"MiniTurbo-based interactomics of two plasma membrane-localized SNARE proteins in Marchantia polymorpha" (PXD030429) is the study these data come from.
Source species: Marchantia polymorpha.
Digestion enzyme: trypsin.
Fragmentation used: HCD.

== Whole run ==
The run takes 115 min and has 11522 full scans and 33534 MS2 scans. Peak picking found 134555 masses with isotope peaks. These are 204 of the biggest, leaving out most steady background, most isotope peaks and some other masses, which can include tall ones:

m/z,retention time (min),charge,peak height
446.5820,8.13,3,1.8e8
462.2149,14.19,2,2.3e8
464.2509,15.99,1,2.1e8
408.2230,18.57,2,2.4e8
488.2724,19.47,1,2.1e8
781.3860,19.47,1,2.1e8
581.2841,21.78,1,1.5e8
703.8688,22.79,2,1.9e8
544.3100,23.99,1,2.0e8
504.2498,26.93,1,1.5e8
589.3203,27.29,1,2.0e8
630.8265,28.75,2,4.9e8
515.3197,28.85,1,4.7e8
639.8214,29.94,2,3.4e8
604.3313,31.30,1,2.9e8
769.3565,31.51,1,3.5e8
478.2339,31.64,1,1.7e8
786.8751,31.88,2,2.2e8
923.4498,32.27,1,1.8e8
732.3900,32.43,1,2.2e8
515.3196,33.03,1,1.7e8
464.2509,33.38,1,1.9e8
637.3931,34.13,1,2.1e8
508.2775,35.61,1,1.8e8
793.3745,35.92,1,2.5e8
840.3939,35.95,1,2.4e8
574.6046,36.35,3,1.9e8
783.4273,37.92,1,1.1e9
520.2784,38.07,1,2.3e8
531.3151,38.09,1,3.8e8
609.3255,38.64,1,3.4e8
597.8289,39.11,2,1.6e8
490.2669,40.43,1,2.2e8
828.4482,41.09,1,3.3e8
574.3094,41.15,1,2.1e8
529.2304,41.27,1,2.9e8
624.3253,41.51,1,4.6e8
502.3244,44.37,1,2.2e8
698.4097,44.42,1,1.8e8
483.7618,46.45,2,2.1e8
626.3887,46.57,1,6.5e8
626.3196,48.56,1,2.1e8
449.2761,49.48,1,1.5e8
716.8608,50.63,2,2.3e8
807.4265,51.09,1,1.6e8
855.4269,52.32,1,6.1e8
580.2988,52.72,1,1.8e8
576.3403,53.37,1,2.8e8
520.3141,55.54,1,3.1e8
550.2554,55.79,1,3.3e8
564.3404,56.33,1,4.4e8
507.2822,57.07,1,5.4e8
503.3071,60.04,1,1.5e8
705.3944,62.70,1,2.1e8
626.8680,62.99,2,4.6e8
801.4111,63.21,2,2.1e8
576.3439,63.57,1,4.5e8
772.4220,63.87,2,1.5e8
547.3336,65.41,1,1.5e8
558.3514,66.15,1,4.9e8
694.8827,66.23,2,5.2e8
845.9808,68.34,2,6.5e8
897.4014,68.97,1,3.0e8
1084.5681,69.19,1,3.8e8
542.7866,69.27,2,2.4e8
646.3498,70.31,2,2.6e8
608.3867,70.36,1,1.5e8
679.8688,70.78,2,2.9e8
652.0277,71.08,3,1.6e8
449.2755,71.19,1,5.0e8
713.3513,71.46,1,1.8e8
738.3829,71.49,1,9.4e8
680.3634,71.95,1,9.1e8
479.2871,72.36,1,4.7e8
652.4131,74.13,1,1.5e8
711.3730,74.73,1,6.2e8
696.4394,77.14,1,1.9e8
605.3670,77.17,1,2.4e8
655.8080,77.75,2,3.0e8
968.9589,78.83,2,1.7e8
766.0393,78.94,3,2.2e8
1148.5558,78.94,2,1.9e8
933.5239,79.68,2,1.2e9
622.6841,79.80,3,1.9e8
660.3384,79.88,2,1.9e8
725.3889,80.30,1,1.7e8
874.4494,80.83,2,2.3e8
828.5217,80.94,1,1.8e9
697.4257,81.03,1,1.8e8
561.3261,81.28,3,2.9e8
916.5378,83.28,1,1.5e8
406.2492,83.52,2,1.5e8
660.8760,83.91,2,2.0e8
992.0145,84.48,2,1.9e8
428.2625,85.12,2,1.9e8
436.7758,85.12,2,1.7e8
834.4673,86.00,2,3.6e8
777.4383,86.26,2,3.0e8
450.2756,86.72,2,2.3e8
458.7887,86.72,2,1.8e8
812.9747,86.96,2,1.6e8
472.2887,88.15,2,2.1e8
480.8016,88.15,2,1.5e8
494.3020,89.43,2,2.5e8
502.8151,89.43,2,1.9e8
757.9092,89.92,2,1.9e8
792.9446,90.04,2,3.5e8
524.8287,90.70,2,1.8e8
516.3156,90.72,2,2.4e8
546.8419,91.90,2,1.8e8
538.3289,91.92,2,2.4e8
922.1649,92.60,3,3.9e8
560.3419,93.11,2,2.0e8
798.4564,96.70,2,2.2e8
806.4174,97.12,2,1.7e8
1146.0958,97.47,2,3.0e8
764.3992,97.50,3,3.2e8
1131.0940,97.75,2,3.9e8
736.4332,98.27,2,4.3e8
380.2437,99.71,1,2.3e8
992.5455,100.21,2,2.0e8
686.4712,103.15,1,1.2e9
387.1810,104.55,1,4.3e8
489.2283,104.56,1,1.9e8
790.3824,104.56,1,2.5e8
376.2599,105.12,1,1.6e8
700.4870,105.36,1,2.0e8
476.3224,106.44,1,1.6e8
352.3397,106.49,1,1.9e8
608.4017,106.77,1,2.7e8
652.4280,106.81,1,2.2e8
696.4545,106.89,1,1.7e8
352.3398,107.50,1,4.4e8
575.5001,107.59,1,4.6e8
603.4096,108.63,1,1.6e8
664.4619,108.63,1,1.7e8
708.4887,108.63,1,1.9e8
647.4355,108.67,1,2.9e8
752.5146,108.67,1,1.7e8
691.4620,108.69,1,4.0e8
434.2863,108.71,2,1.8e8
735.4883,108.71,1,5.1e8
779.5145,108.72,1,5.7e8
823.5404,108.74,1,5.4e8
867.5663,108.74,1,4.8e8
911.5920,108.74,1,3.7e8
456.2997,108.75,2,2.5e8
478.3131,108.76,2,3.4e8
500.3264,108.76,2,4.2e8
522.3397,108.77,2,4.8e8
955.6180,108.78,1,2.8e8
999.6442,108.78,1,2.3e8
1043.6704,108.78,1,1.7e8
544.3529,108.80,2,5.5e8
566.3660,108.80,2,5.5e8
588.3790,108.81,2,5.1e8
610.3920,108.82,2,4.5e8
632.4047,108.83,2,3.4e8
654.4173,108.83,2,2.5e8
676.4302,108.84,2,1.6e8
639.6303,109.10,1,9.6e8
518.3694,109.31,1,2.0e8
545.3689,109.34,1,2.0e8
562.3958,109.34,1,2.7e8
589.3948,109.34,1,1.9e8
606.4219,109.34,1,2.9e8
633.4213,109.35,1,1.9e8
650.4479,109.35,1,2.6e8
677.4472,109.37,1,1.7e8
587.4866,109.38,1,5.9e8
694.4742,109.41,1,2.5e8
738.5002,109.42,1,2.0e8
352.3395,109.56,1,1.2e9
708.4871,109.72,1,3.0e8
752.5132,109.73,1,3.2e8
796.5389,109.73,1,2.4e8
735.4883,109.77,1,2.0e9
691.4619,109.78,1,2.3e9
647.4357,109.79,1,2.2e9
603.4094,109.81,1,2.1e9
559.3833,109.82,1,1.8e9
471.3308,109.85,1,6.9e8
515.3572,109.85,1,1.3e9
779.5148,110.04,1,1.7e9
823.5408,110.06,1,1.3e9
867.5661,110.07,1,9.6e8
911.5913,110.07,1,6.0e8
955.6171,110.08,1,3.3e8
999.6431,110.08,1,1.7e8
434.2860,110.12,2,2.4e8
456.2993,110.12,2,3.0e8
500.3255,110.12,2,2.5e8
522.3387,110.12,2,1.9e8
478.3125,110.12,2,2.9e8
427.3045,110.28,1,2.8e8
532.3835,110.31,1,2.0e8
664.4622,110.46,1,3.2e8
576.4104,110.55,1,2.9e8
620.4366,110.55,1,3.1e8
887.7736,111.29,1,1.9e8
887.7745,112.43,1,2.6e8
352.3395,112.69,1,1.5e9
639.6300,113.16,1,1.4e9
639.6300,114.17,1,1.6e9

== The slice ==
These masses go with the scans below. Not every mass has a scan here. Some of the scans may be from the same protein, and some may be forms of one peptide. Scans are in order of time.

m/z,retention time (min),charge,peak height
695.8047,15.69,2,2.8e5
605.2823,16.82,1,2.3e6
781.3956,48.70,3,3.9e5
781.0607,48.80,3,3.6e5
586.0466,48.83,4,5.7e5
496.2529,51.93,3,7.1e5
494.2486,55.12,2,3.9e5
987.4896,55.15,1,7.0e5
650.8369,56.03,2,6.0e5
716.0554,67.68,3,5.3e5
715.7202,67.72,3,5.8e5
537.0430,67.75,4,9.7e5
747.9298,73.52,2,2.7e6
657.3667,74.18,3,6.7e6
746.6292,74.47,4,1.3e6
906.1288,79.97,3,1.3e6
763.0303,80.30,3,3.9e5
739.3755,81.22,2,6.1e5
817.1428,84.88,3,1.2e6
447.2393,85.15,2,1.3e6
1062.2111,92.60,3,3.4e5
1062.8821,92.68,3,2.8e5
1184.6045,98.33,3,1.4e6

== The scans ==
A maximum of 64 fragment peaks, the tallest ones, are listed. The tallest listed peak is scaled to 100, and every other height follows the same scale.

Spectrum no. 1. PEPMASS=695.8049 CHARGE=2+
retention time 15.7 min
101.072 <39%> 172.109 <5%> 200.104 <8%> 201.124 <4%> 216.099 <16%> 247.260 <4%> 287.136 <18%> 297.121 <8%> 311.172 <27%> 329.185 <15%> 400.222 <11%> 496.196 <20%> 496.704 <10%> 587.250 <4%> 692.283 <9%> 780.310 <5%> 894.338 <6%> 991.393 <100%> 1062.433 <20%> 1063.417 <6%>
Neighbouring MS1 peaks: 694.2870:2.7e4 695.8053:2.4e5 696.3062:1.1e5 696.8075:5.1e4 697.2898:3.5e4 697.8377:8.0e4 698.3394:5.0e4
Best match: ISQAPSDNDQC[Carbamidomethyl]R, very likely
Protein: Myb/SANT-like DNA-binding domain-containing protein (AXG93_2145s1310, A0A176W032)
Peak identities: 991.393 y8, 101.072 Q immonium, 311.172 b3-H2O, 1062.433 y9, 496.196 y8++, 287.136 int(SQA), 216.099 int(SQ), 329.185 b3, 400.222 b4, 692.283 y5, 200.104 int(QA), 894.338 y7, 172.109 int(QA-CO), 201.124 b2

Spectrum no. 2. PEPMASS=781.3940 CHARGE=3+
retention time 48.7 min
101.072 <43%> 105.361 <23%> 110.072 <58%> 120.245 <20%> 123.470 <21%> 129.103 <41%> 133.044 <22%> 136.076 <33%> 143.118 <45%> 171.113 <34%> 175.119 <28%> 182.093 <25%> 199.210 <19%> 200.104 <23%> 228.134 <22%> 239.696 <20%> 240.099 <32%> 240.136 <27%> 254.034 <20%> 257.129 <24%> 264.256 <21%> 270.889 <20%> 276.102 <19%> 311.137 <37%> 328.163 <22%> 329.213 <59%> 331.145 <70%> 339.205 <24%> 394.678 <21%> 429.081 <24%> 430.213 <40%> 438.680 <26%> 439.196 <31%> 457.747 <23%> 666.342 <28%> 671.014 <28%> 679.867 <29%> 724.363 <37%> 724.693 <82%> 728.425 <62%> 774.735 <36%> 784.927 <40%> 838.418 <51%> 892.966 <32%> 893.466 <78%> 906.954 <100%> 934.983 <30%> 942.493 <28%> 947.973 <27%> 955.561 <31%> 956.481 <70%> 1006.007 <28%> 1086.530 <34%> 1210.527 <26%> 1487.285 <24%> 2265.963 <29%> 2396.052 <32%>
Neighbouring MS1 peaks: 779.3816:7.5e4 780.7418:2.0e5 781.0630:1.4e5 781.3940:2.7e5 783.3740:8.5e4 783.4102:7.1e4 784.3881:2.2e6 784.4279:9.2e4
Best match: AVC[Carbamidomethyl]VVHNETSTGVTNDIGGVRR as its M+1 isotope, very likely
Protein: alanine--glyoxylate transaminase (Mp_1g21010, A0AAF6ASH8)
Peak identities: 906.954 y17++, 724.693 y20+++ 13C, 331.145 b3, 956.481 y18++, 329.213 y6++, 110.072 H immonium, 838.418 y16++, 143.118 a2, 430.213 b4, 724.363 y20+++, 171.113 b2, 666.342 b6, 1006.007 y19++, 175.119 y1, 671.014 y19+++, 947.973 y18-NH3++, 228.134 int(IGG), 133.044 C(cam) immonium

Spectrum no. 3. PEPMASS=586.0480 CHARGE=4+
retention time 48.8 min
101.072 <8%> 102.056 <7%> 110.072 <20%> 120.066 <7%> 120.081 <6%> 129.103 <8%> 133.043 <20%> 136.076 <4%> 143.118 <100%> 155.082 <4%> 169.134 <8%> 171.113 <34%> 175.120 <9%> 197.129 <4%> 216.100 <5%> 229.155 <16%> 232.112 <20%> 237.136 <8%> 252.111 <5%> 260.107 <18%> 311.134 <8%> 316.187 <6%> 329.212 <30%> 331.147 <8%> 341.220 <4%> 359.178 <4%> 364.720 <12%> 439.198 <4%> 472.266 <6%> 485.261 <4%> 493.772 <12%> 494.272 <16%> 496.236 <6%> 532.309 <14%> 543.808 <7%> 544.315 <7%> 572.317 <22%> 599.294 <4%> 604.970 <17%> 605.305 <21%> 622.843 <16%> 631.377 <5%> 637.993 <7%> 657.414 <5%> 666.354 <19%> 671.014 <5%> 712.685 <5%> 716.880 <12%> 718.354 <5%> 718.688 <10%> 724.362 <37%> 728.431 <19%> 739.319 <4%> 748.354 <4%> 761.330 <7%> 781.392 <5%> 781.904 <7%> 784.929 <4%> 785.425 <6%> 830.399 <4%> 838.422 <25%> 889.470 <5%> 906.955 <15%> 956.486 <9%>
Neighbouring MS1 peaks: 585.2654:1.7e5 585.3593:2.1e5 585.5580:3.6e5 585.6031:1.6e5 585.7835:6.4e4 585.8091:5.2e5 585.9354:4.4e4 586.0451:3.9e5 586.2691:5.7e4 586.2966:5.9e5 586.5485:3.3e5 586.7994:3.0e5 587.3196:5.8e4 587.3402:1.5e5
Best match: AVC[Carbamidomethyl]VVHNETSTGVTNDIGGVRR, near certain
Protein: alanine--glyoxylate transaminase (Mp_1g21010, A0AAF6ASH8)
Peak identities: 143.118 a2, 724.362 y20+++, 171.113 b2, 329.212 y6++, 838.422 y16++, 572.317 y11++, 605.305 y17+++ 13C, 232.112 int(VC[Carbamidomethyl]-CO), 110.072 H immonium, 133.043 C(cam) immonium, 666.354 y13++, 260.107 int(VC[Carbamidomethyl]), 604.970 y17+++, 494.272 y9++, 622.843 y12++, 906.955 y17++, 716.880 y14++, 956.486 y18++, 175.120 y1, 331.147 b3, 237.136 int(VH), 102.056 E immonium, 637.993 y18+++, 544.315 y10++ 13C, 543.808 y10++, 496.236 int(C[Carbamidomethyl]VVH), 781.392 y15++, 671.014 y19+++, 657.414 y6, 252.111 int(HN), 216.100 int(TN), 485.261 y9-H2O++, 359.178 int(VC[Carbamidomethyl]V)

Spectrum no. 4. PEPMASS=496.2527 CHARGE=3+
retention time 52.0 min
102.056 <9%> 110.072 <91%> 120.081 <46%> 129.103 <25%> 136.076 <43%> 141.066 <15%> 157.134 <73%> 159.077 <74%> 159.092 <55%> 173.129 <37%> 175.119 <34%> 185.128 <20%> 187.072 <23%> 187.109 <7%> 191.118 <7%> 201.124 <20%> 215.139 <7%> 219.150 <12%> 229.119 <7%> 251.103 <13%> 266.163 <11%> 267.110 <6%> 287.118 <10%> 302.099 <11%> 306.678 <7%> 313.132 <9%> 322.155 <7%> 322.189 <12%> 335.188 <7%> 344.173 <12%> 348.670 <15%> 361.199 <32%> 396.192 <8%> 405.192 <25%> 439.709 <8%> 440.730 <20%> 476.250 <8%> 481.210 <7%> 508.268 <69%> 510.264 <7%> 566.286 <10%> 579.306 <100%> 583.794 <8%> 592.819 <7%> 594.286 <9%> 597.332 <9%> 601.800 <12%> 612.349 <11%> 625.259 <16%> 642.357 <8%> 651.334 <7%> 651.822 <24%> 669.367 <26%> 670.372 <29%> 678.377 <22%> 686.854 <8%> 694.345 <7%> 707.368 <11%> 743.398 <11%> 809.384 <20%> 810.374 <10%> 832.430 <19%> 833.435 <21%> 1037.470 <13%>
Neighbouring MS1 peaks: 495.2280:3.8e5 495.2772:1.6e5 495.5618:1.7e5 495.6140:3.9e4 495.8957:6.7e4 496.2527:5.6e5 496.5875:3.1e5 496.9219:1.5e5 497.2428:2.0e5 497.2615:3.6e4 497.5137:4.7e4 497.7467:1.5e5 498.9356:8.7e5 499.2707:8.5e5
Best match: ALHKDEDVAFWR, near certain
Protein: NAD(+) kinase (Mp_4g22570, A0AAF6BCN9)
Peak identities: 579.306 y4, 110.072 H immonium, 157.134 a2, 508.268 y3, 159.092 W immonium, 120.081 F immonium, 175.119 y1, 361.199 y2, 405.192 b7++, 651.822 y10++, 678.377 y5, 809.384 b7, 185.128 b2, 1037.470 y8, 322.189 b3, 344.173 y2-NH3, 266.163 int(HK), 102.056 E immonium, 396.192 b7-H2O++, 694.345 b6

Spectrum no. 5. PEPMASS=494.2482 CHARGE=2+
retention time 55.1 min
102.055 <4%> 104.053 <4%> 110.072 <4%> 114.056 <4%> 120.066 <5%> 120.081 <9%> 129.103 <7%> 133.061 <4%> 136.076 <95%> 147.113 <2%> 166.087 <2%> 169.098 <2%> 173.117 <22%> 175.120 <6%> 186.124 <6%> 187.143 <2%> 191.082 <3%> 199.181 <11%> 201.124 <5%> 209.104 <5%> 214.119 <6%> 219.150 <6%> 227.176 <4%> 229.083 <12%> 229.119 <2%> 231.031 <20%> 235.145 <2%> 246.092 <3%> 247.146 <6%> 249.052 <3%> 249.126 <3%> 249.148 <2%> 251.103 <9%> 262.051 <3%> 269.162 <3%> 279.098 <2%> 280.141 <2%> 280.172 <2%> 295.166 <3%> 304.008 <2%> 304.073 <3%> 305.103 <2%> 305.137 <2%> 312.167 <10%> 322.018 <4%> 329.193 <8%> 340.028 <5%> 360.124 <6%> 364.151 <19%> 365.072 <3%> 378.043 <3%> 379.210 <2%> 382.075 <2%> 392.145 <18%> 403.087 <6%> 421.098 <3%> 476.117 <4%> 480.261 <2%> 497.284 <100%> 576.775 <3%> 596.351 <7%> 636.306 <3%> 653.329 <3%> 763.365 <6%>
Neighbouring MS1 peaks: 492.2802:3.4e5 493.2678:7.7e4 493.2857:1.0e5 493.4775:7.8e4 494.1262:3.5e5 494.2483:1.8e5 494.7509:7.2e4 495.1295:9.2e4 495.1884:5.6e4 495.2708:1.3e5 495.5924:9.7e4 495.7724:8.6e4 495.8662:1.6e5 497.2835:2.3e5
Best match: [Acetyl]-ADYVPAPGR, near certain
Protein: alanine--glyoxylate transaminase (Mp_1g21010, A0AAF6ASH8)
Peak identities: 497.284 y5, 136.076 Y immonium, 364.151 a3, 392.145 b3, 229.083 b2, 312.167 y3-NH3, 251.103 int(DY-CO), 329.193 y3, 596.351 y6, 175.120 y1, 114.056 b1, 279.098 int(DY), 249.148 y5++, 169.098 int(PA), 480.261 y5-NH3

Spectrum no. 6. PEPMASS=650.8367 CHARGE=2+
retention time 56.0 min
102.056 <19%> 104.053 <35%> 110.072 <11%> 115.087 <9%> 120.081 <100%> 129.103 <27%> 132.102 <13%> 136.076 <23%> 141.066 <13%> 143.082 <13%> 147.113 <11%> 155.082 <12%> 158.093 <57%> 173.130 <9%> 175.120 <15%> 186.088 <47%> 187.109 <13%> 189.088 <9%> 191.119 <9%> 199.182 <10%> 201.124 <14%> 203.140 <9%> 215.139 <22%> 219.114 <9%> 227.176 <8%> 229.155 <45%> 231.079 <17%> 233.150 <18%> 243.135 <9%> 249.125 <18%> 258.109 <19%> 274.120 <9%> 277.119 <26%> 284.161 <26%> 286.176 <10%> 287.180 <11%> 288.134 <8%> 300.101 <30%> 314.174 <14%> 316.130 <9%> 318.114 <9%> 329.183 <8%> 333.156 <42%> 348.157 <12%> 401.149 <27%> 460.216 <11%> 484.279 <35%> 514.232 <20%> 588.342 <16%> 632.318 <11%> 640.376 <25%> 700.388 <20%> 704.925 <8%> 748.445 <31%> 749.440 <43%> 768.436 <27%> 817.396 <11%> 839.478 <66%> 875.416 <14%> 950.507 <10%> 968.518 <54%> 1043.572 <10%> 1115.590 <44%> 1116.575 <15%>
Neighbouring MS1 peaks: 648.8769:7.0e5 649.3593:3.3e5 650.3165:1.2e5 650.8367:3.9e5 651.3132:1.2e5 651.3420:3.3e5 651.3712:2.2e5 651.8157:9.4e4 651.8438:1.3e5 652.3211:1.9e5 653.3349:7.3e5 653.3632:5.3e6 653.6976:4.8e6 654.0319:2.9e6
Best match: NAFEAQRPPSAL, near certain
Protein: NAD(+) kinase (Mp_4g22570, A0AAF6BCN9)
Peak identities: 120.081 F immonium, 839.478 y8, 158.093 a2, 968.518 y9, 186.088 b2, 1115.590 y10, 333.156 b3, 484.279 y5, 768.436 y7, 277.119 int(FE), 640.376 y6, 102.056 E immonium, 249.125 int(FE-CO), 132.102 y1, 348.157 int(AFE), 817.396 b7, 950.507 y9-H2O, 219.114 int(AF), 191.119 int(AF-CO), 203.140 y2, 316.130 b3-NH3

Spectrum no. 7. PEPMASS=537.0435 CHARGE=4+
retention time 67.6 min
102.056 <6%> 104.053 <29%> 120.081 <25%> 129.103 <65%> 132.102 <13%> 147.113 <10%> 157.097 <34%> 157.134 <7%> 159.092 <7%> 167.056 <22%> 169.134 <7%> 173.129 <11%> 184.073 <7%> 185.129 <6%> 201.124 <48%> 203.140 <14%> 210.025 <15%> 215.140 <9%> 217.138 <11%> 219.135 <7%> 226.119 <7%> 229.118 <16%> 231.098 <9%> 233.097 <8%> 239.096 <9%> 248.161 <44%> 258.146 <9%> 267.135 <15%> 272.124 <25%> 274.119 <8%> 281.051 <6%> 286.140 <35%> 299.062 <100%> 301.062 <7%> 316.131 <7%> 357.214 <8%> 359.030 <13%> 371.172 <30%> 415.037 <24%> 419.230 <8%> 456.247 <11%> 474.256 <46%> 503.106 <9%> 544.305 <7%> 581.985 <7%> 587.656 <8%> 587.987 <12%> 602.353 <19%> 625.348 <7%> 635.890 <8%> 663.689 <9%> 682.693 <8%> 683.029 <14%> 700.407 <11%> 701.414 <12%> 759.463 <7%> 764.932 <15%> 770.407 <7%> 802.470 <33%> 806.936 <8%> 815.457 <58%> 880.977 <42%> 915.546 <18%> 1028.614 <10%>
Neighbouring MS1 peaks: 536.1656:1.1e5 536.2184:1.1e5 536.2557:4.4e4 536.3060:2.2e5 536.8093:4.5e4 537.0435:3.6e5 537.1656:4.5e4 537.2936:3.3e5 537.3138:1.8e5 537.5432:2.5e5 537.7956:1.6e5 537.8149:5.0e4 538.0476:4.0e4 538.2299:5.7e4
Best match: VGDIMTEENKLITVKPETK, near certain
Protein: CBS domain-containing protein (AXG93_4751s1240, A0A176VE52)
Peak identities: 129.103 a2, 815.457 y14++, 201.124 int(TV), 474.256 y4, 248.161 y2, 880.977 y15++, 286.140 int(GDI), 157.097 b2, 802.470 y7, 104.053 M immonium, 272.124 b3, 602.353 y5, 915.546 y8, 229.118 y4-NH3++, 764.932 y13++, 683.029 y18+++ 13C, 701.414 y6, 587.987 y15+++ 13C, 173.129 int(TV-CO), 700.407 y12++, 456.247 y4-H2O, 147.113 y1, 231.098 int(TE), 663.689 y17+++, 215.140 int(IT), 233.097 int(MT), 806.936 y14-NH3++, 682.693 y18+++, 587.656 y15+++, 635.890 y11++, 625.348 y16+++, 102.056 E immonium

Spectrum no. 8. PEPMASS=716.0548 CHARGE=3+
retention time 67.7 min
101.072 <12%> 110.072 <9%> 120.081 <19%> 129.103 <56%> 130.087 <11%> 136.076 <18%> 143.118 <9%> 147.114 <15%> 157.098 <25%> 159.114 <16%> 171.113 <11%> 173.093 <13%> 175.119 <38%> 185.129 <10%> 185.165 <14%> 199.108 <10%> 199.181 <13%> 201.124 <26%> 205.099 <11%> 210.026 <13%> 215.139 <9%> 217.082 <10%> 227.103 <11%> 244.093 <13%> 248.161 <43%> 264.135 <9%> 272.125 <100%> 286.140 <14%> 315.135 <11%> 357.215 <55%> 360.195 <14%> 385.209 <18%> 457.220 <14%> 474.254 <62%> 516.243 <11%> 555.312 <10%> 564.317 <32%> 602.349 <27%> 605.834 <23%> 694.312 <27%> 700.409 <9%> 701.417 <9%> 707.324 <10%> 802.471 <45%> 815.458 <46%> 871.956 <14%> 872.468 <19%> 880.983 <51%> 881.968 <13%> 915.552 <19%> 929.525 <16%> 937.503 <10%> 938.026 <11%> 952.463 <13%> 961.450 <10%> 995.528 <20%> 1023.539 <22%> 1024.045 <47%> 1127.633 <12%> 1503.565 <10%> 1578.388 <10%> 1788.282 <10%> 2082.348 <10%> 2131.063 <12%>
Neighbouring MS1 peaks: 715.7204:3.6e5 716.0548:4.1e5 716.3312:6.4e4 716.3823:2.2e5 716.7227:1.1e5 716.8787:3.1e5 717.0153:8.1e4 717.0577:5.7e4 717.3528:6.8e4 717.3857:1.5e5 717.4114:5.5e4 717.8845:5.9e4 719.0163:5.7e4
Best match: VGDIMTEENKLITVKPETK as its M+1 isotope, near certain
Protein: CBS domain-containing protein (AXG93_4751s1240, A0A176VE52)
Peak identities: 272.125 b3, 474.254 y4, 129.103 a2, 357.215 a4, 880.983 y15++, 1024.045 y18++ 13C, 815.458 y14++, 802.471 y7, 248.161 y2, 602.349 y5, 201.124 int(TV), 157.098 b2, 1023.539 y18++, 872.468 y15-NH3++, 915.552 y8, 385.209 b4, 147.114 y1, 286.140 int(GDI), 871.956 y15-H2O++, 244.093 int(EN), 227.103 int(PE), 516.243 b5, 130.087 y1-NH3, 937.503 y16++, 199.108 int(PE-CO), 215.139 int(IT), 701.417 y6, 700.409 y12++

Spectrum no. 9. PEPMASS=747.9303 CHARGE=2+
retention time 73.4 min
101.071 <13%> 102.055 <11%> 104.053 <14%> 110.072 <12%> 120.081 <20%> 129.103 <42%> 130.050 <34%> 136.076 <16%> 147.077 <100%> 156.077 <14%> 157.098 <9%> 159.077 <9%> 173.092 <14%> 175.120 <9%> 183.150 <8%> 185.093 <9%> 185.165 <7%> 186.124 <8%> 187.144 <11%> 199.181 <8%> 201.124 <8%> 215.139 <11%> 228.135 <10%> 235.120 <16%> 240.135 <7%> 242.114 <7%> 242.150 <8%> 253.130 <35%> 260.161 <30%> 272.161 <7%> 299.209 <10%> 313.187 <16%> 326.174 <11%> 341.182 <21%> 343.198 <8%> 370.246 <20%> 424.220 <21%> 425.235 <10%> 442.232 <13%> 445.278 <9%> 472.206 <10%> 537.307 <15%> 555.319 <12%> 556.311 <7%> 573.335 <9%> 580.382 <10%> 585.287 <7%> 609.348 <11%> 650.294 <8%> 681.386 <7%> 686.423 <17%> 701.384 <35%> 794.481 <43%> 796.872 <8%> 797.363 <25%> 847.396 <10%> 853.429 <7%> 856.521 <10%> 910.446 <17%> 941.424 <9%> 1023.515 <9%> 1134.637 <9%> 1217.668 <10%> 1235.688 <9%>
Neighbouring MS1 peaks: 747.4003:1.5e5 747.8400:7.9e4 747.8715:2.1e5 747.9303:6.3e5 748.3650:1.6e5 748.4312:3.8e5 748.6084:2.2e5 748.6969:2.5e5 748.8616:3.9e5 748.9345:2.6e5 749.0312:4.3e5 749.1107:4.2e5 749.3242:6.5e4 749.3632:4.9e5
Best match: IGKAPIDVPSGVTIQ, near certain
Protein: Large ribosomal subunit protein uL6c (AXG93_4773s1370, A0A176WJX4)
Peak identities: 147.077 y1, 794.481 b8, 701.384 y7, 130.050 y1-NH3, 260.161 y2, 341.182 int(VPSG), 370.246 b4, 101.071 Q immonium, 442.232 int(PSGVT), 609.348 b13-H2O++, 326.174 int(PID), 299.209 b3, 580.382 b6, 343.198 y3-H2O, 242.150 y2-H2O, 242.114 int(PSG)

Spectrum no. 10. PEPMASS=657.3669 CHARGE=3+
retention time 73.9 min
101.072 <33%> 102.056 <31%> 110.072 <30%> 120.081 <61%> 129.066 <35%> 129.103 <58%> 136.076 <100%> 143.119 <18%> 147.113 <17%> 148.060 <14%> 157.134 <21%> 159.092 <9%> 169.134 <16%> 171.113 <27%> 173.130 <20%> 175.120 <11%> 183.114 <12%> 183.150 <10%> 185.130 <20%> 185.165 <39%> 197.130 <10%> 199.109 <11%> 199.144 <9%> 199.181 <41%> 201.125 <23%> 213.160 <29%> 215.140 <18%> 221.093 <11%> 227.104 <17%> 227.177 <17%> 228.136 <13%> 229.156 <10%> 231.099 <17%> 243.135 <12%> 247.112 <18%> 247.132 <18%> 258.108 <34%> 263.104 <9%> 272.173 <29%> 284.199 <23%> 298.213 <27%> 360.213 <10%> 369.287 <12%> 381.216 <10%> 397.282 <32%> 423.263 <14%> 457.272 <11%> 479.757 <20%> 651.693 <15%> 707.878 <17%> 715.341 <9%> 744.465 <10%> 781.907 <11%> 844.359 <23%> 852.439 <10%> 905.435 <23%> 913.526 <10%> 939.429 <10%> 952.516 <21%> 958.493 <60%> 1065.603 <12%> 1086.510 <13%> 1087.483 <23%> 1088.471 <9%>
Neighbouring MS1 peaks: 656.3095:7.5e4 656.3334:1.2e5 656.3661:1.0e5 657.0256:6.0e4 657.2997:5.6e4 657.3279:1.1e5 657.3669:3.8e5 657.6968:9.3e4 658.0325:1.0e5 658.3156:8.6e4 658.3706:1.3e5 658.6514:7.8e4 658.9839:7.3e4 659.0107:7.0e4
Best match: unidentified

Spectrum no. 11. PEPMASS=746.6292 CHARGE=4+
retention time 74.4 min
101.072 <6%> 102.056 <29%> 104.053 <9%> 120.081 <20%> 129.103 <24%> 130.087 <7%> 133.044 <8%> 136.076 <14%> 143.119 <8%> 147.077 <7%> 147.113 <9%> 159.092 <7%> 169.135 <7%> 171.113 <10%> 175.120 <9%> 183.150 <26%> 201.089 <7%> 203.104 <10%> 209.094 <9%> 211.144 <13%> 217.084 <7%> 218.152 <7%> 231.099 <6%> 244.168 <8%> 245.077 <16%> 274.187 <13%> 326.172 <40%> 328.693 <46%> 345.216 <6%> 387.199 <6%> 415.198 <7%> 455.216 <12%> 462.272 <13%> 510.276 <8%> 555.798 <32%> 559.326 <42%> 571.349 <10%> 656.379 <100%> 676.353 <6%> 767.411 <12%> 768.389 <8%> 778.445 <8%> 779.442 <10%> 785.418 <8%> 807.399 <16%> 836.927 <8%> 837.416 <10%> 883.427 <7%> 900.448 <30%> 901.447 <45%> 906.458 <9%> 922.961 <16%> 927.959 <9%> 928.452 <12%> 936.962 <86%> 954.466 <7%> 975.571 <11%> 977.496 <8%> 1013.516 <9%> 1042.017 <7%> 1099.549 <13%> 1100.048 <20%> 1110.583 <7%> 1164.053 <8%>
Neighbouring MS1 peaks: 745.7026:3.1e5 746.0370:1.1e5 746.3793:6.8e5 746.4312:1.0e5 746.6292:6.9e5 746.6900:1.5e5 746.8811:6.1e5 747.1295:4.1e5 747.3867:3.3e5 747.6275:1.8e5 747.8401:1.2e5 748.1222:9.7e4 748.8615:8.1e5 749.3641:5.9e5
Best match: KTDLLC[Carbamidomethyl]STSVGRPQEEAPLDEPPPFAK as its M+1 isotope, very likely
Protein: NAD(+) kinase (Mp_4g22570, A0AAF6BCN9)
Peak identities: 656.379 y6, 936.962 b17++, 328.693 y6++, 901.447 b16++, 559.326 y5, 326.172 int(PLD), 555.798 y10++, 900.448 y8, 102.056 E immonium, 183.150 int(PL-CO), 129.103 y1-H2O, 120.081 F immonium, 1100.048 b20++ 13C, 245.077 int(DE), 462.272 y4, 1099.549 b20++, 211.144 int(PL), 455.216 int(PLDE), 928.452 b17-NH3++, 767.411 y7-H2O, 571.349 b5, 1013.516 y9, 147.113 y1, 927.959 b17-H2O++, 1164.053 b21++, 785.418 y7, 768.389 y7-NH3, 836.927 b15++, 510.276 int(PPPFA), 133.044 C(cam) immonium, 1110.583 y10, 883.427 y8-NH3, 217.084 int(TD), 218.152 y2, 201.089 int(EA), 130.087 y1-NH3, 1042.017 b19++, 101.072 Q immonium

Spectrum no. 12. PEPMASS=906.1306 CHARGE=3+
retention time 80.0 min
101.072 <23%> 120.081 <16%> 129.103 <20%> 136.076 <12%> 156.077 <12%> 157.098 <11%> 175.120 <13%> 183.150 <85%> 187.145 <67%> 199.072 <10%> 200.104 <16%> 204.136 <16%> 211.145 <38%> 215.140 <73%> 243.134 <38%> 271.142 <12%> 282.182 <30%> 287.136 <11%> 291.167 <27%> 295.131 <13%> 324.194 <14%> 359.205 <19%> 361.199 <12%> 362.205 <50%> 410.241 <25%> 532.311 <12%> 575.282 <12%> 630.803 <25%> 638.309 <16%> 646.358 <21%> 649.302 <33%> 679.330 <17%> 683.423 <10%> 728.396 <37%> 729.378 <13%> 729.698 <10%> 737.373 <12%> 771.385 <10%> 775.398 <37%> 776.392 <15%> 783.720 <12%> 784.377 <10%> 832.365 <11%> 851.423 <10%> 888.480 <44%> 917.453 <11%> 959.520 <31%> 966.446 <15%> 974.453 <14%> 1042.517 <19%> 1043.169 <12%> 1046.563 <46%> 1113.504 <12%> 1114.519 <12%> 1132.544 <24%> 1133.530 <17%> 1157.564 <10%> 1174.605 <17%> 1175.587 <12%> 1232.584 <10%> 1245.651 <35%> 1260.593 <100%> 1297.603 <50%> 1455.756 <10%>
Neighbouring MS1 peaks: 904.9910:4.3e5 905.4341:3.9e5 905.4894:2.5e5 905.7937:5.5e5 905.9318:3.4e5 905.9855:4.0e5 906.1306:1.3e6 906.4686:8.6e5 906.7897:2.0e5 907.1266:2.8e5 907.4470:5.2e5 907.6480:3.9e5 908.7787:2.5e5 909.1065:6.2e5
Best match: TIVDMREESAQPIAQSAIENAVASGK as its M+1 isotope, near certain
Protein: NAD(+) kinase (Mp_4g22570, A0AAF6BCN9)
Peak identities: 1260.593 b11, 183.150 int(PI-CO), 215.140 b2, 187.145 a2, 362.205 y4, 1046.563 y11, 888.480 y9, 211.145 int(PI), 243.134 int(IE), 775.398 y8, 728.396 y15++, 1245.651 y13, 959.520 y10, 282.182 int(PIA), 291.167 y3, 630.803 b11++, 410.241 int(AQPI), 1132.544 b10, 101.072 Q immonium, 646.358 y7, 129.103 y1-H2O, 1174.605 y12, 679.330 b12++, 204.136 y2, 200.104 int(AQ), 974.453 b8, 1114.519 b10-H2O, 532.311 y6, 287.136 int(SAQ), 1157.564 y12-NH3, 771.385 b14++

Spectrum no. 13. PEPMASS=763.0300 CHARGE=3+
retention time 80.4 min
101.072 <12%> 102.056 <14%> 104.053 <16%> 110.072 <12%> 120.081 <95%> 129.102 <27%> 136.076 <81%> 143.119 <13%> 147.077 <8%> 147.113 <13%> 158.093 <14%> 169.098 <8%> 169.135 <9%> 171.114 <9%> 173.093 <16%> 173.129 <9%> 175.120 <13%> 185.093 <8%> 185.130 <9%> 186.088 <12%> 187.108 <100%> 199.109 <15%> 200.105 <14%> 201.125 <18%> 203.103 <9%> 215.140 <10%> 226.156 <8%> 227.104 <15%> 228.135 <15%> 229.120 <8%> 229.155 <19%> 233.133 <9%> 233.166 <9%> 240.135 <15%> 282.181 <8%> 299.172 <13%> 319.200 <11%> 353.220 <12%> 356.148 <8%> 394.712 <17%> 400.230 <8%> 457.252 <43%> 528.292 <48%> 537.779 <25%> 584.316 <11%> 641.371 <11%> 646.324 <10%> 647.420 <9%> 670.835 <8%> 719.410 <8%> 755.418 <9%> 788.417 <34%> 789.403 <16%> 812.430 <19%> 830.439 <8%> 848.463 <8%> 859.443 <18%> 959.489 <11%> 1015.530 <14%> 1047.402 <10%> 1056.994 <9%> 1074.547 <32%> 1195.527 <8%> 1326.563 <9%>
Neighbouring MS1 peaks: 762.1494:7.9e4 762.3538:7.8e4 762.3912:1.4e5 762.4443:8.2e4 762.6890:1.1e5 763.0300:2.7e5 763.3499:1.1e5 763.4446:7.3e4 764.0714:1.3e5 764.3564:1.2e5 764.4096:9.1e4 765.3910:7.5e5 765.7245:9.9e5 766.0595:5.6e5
Best match: SSYADGRETLDMFGNLAGPAGR as its M+2 isotope, very likely
Protein: NAD(+) kinase (Mp_4g22570, A0AAF6BCN9)
Peak identities: 120.081 F immonium, 136.076 Y immonium, 528.292 y6, 457.252 y5, 812.430 y9, 104.053 M immonium, 102.056 E immonium, 158.093 y1-NH3, 175.120 y1, 299.172 int(NLA), 959.489 y10, 641.371 y7, 1326.563 b12, 755.418 y8, 147.077 a2, 400.230 y4, 1195.527 b11

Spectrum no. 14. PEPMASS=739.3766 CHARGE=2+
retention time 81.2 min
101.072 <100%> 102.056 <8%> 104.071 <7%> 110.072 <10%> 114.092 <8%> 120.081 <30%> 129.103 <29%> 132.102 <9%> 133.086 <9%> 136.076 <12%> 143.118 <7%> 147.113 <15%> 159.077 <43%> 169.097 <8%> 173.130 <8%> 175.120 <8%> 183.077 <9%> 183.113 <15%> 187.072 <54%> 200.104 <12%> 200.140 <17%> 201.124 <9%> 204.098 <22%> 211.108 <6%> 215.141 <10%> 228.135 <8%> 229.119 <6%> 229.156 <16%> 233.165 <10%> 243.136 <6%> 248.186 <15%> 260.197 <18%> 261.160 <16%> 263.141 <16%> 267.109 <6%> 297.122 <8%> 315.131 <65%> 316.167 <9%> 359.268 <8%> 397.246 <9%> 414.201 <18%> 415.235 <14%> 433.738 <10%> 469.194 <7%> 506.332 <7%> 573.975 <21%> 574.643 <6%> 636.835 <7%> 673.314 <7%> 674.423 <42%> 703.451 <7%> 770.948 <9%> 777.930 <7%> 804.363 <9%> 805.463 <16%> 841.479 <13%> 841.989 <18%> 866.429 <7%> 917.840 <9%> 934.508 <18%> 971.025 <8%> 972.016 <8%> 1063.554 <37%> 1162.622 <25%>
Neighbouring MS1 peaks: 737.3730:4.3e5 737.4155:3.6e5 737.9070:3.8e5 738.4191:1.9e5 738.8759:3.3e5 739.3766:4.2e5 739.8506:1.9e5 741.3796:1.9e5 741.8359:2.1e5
Best match: DAQVEEMPAFVLK as its M+1 isotope, near certain
Protein: NAD(+) kinase (Mp_4g22570, A0AAF6BCN9)
Peak identities: 101.072 Q immonium, 315.131 b3, 187.072 b2, 159.077 a2, 674.423 y6, 1063.554 y9, 120.081 F immonium, 129.103 y1-H2O, 1162.622 y10, 414.201 b4, 934.508 y8, 260.197 y2, 200.140 int(QV-CO), 805.463 y7, 147.113 y1, 415.235 int(PAFV), 200.104 int(AQ), 316.167 int(PAF), 201.124 int(VE-CO), 228.135 int(QV), 359.268 y3, 102.056 E immonium, 297.122 b3-H2O, 169.097 int(PA), 506.332 y4, 636.835 y11-H2O++, 211.108 int(VE-H2O), 229.119 int(VE)

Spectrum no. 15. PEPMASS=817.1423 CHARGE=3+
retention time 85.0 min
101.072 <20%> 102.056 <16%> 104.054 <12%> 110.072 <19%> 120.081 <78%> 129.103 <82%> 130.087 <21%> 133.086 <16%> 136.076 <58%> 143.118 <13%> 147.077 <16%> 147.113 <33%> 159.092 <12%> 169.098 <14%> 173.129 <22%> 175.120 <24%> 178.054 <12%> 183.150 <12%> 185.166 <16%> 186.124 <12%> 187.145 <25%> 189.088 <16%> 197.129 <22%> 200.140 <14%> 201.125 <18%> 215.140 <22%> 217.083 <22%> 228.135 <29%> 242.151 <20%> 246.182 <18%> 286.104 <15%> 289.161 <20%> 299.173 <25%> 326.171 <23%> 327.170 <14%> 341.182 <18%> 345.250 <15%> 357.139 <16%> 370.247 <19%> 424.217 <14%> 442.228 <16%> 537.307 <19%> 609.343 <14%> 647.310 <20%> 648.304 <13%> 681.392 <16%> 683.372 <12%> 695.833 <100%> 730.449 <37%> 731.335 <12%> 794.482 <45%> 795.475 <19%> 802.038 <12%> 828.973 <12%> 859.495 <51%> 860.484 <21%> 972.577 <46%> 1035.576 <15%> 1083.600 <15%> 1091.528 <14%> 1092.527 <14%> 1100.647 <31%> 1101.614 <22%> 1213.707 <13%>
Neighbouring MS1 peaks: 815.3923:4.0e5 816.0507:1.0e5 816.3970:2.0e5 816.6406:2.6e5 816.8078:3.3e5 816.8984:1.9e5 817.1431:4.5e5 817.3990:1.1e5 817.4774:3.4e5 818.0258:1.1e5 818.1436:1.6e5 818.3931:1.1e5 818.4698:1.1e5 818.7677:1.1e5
Best match: IGKAPIDVPSGVTIQLEGQSLVVK as its M+1 isotope, very likely
Protein: Large ribosomal subunit protein uL6c (AXG93_4773s1370, A0A176WJX4)
Peak identities: 129.103 y1-H2O, 859.495 y8, 972.577 y9, 794.482 b8, 730.449 y7, 147.113 y1, 1100.647 y10, 326.171 int(PID), 173.129 y3++, 130.087 y1-NH3, 101.072 Q immonium, 795.475 b16++, 370.247 b4, 341.182 int(VPSG), 246.182 y2, 102.056 E immonium, 345.250 y3, 1035.576 b11, 1083.600 y10-NH3, 609.343 b13-H2O++, 143.118 a2, 1213.707 y11

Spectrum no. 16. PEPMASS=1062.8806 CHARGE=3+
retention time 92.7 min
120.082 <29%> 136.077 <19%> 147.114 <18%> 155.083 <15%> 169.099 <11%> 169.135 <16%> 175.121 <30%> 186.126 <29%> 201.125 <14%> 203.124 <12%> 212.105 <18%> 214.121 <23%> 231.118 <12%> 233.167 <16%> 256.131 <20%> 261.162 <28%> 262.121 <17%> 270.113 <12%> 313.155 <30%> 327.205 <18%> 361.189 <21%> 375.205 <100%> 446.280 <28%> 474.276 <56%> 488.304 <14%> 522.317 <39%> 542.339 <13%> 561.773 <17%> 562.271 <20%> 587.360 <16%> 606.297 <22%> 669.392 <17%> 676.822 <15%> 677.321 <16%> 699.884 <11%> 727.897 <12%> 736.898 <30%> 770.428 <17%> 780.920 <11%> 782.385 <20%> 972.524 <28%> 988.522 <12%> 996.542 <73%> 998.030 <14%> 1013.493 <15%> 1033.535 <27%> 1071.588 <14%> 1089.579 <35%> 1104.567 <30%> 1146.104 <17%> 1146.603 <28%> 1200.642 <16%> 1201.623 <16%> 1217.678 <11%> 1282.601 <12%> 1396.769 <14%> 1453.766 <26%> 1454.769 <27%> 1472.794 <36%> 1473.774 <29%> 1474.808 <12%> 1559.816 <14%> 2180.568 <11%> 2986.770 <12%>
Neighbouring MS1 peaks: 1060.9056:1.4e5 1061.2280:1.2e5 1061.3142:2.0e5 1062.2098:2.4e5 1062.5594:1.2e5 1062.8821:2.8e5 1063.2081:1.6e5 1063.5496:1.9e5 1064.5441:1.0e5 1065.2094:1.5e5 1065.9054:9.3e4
Best match: VMPNTPC[Carbamidomethyl]LVGETAAALSPGTLATTEDVELVK as its M+2 isotope, likely or VMPN[Deamidated]TPC[Carbamidomethyl]LVGETAAALSPGTLATTEDVELVK as its M+1 isotope, long shot
A deamidated peptide is hard to tell from a heavier isotope of the unmodified one.
Protein: Pyrroline-5-carboxylate reductase (Mp_1g01550, A0AAF6AKE8)
Peak identities for the leading candidate: 1472.794 y14, 736.898 y14++, 1104.567 y10, 1033.535 y9, 1454.769 y14-H2O, 147.114 y1, 1200.642 y11-NH3, 1559.816 y15, 488.304 y4, 231.118 b2, 1282.601 b12-NH3, 203.124 a2, 727.897 y14-H2O++, 1217.678 y11

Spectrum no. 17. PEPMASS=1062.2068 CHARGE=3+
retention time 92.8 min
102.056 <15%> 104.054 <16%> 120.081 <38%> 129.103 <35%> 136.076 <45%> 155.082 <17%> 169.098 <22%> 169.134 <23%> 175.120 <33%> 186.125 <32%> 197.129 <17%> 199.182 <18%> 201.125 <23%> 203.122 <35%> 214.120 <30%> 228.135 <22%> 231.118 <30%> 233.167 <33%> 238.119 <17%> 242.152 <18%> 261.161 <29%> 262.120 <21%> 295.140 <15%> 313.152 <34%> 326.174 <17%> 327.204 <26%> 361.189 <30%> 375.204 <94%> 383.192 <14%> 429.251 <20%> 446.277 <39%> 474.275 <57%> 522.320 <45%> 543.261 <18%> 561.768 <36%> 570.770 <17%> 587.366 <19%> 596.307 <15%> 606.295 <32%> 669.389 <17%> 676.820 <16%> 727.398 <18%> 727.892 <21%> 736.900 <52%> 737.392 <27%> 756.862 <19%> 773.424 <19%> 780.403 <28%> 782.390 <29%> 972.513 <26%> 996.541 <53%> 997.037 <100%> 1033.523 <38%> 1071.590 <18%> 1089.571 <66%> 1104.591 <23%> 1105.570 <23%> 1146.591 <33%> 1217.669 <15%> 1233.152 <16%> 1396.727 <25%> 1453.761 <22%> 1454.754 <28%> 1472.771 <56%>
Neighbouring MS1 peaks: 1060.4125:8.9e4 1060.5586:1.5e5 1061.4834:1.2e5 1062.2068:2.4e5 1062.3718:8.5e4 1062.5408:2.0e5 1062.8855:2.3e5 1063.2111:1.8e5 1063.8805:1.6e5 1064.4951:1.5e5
Best match: VMPNTPC[Carbamidomethyl]LVGETAAALSPGTLATTEDVELVK, very likely
Protein: Pyrroline-5-carboxylate reductase (Mp_1g01550, A0AAF6AKE8)
Peak identities: 1472.771 y14, 736.900 y14++, 1033.523 y9, 129.103 y1-H2O, 203.122 a2, 313.152 int(PNT), 231.118 b2, 214.120 int(AAA), 1454.754 y14-H2O, 780.403 y15++, 327.204 int(AAAL), 1104.591 y10, 727.892 y14-H2O++, 587.366 y5, 543.261 b5, 104.054 M immonium, 1217.669 y11, 295.140 int(PNT-H2O), 102.056 E immonium

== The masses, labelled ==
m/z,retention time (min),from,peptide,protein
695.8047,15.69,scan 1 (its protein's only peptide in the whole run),ISQAPSDNDQC[Carbamidomethyl]R,Myb/SANT-like DNA-binding domain-containing protein (A0A176W032) (rests on one peptide)
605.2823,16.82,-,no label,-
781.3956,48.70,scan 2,AVC[Carbamidomethyl]VVHNETSTGVTNDIGGVRR as its M+1 isotope,alanine--glyoxylate transaminase (A0AAF6ASH8)
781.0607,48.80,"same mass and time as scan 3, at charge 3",AVC[Carbamidomethyl]VVHNETSTGVTNDIGGVRR,alanine--glyoxylate transaminase (A0AAF6ASH8)
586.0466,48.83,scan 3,AVC[Carbamidomethyl]VVHNETSTGVTNDIGGVRR,alanine--glyoxylate transaminase (A0AAF6ASH8)
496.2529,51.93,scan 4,ALHKDEDVAFWR,NAD(+) kinase (A0AAF6BCN9)
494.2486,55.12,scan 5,[Acetyl]-ADYVPAPGR,alanine--glyoxylate transaminase (A0AAF6ASH8)
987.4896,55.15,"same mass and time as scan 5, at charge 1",[Acetyl]-ADYVPAPGR,alanine--glyoxylate transaminase (A0AAF6ASH8)
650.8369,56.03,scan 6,NAFEAQRPPSAL,NAD(+) kinase (A0AAF6BCN9)
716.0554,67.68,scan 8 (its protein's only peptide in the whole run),VGDIMTEENKLITVKPETK as its M+1 isotope,CBS domain-containing protein (A0A176VE52) (rests on one peptide)
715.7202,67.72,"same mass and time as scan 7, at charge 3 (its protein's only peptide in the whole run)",VGDIMTEENKLITVKPETK,CBS domain-containing protein (A0A176VE52) (rests on one peptide)
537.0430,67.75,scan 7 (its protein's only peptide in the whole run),VGDIMTEENKLITVKPETK,CBS domain-containing protein (A0A176VE52) (rests on one peptide)
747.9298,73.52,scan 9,IGKAPIDVPSGVTIQ,Large ribosomal subunit protein uL6c (A0A176WJX4)
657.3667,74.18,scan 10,no label,-
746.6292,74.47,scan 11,KTDLLC[Carbamidomethyl]STSVGRPQEEAPLDEPPPFAK as its M+1 isotope,NAD(+) kinase (A0AAF6BCN9)
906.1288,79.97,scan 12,TIVDMREESAQPIAQSAIENAVASGK as its M+1 isotope,NAD(+) kinase (A0AAF6BCN9)
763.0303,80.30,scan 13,SSYADGRETLDMFGNLAGPAGR as its M+2 isotope,NAD(+) kinase (A0AAF6BCN9)
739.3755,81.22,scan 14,DAQVEEMPAFVLK as its M+1 isotope,NAD(+) kinase (A0AAF6BCN9)
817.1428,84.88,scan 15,IGKAPIDVPSGVTIQLEGQSLVVK as its M+1 isotope,Large ribosomal subunit protein uL6c (A0A176WJX4)
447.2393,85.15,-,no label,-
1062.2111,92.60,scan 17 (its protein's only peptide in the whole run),VMPNTPC[Carbamidomethyl]LVGETAAALSPGTLATTEDVELVK,Pyrroline-5-carboxylate reductase (A0AAF6AKE8) (rests on one peptide)
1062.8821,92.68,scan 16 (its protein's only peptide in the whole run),VMPNTPC[Carbamidomethyl]LVGETAAALSPGTLATTEDVELVK as its M+2 isotope (uncertain),Pyrroline-5-carboxylate reductase (A0AAF6AKE8) (rests on one peptide)
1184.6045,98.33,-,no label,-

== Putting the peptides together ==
- Scans 2, 3 and 5: 2 peptides of alanine--glyoxylate transaminase (Mp_1g21010, A0AAF6ASH8). These scans cover residues 2-10 and 141-162 of its 402 residues.
- Scans 4, 6, 11, 12, 13 and 14: 6 peptides of NAD(+) kinase (Mp_4g22570, A0AAF6BCN9). These scans cover residues 250-276, 350-361, 380-405, 567-591 and 620-641 of its 1123 residues.
- Scans 9 and 15: 2 peptides of Large ribosomal subunit protein uL6c (AXG93_4773s1370, A0A176WJX4). These scans cover residues 67-90 of its 244 residues.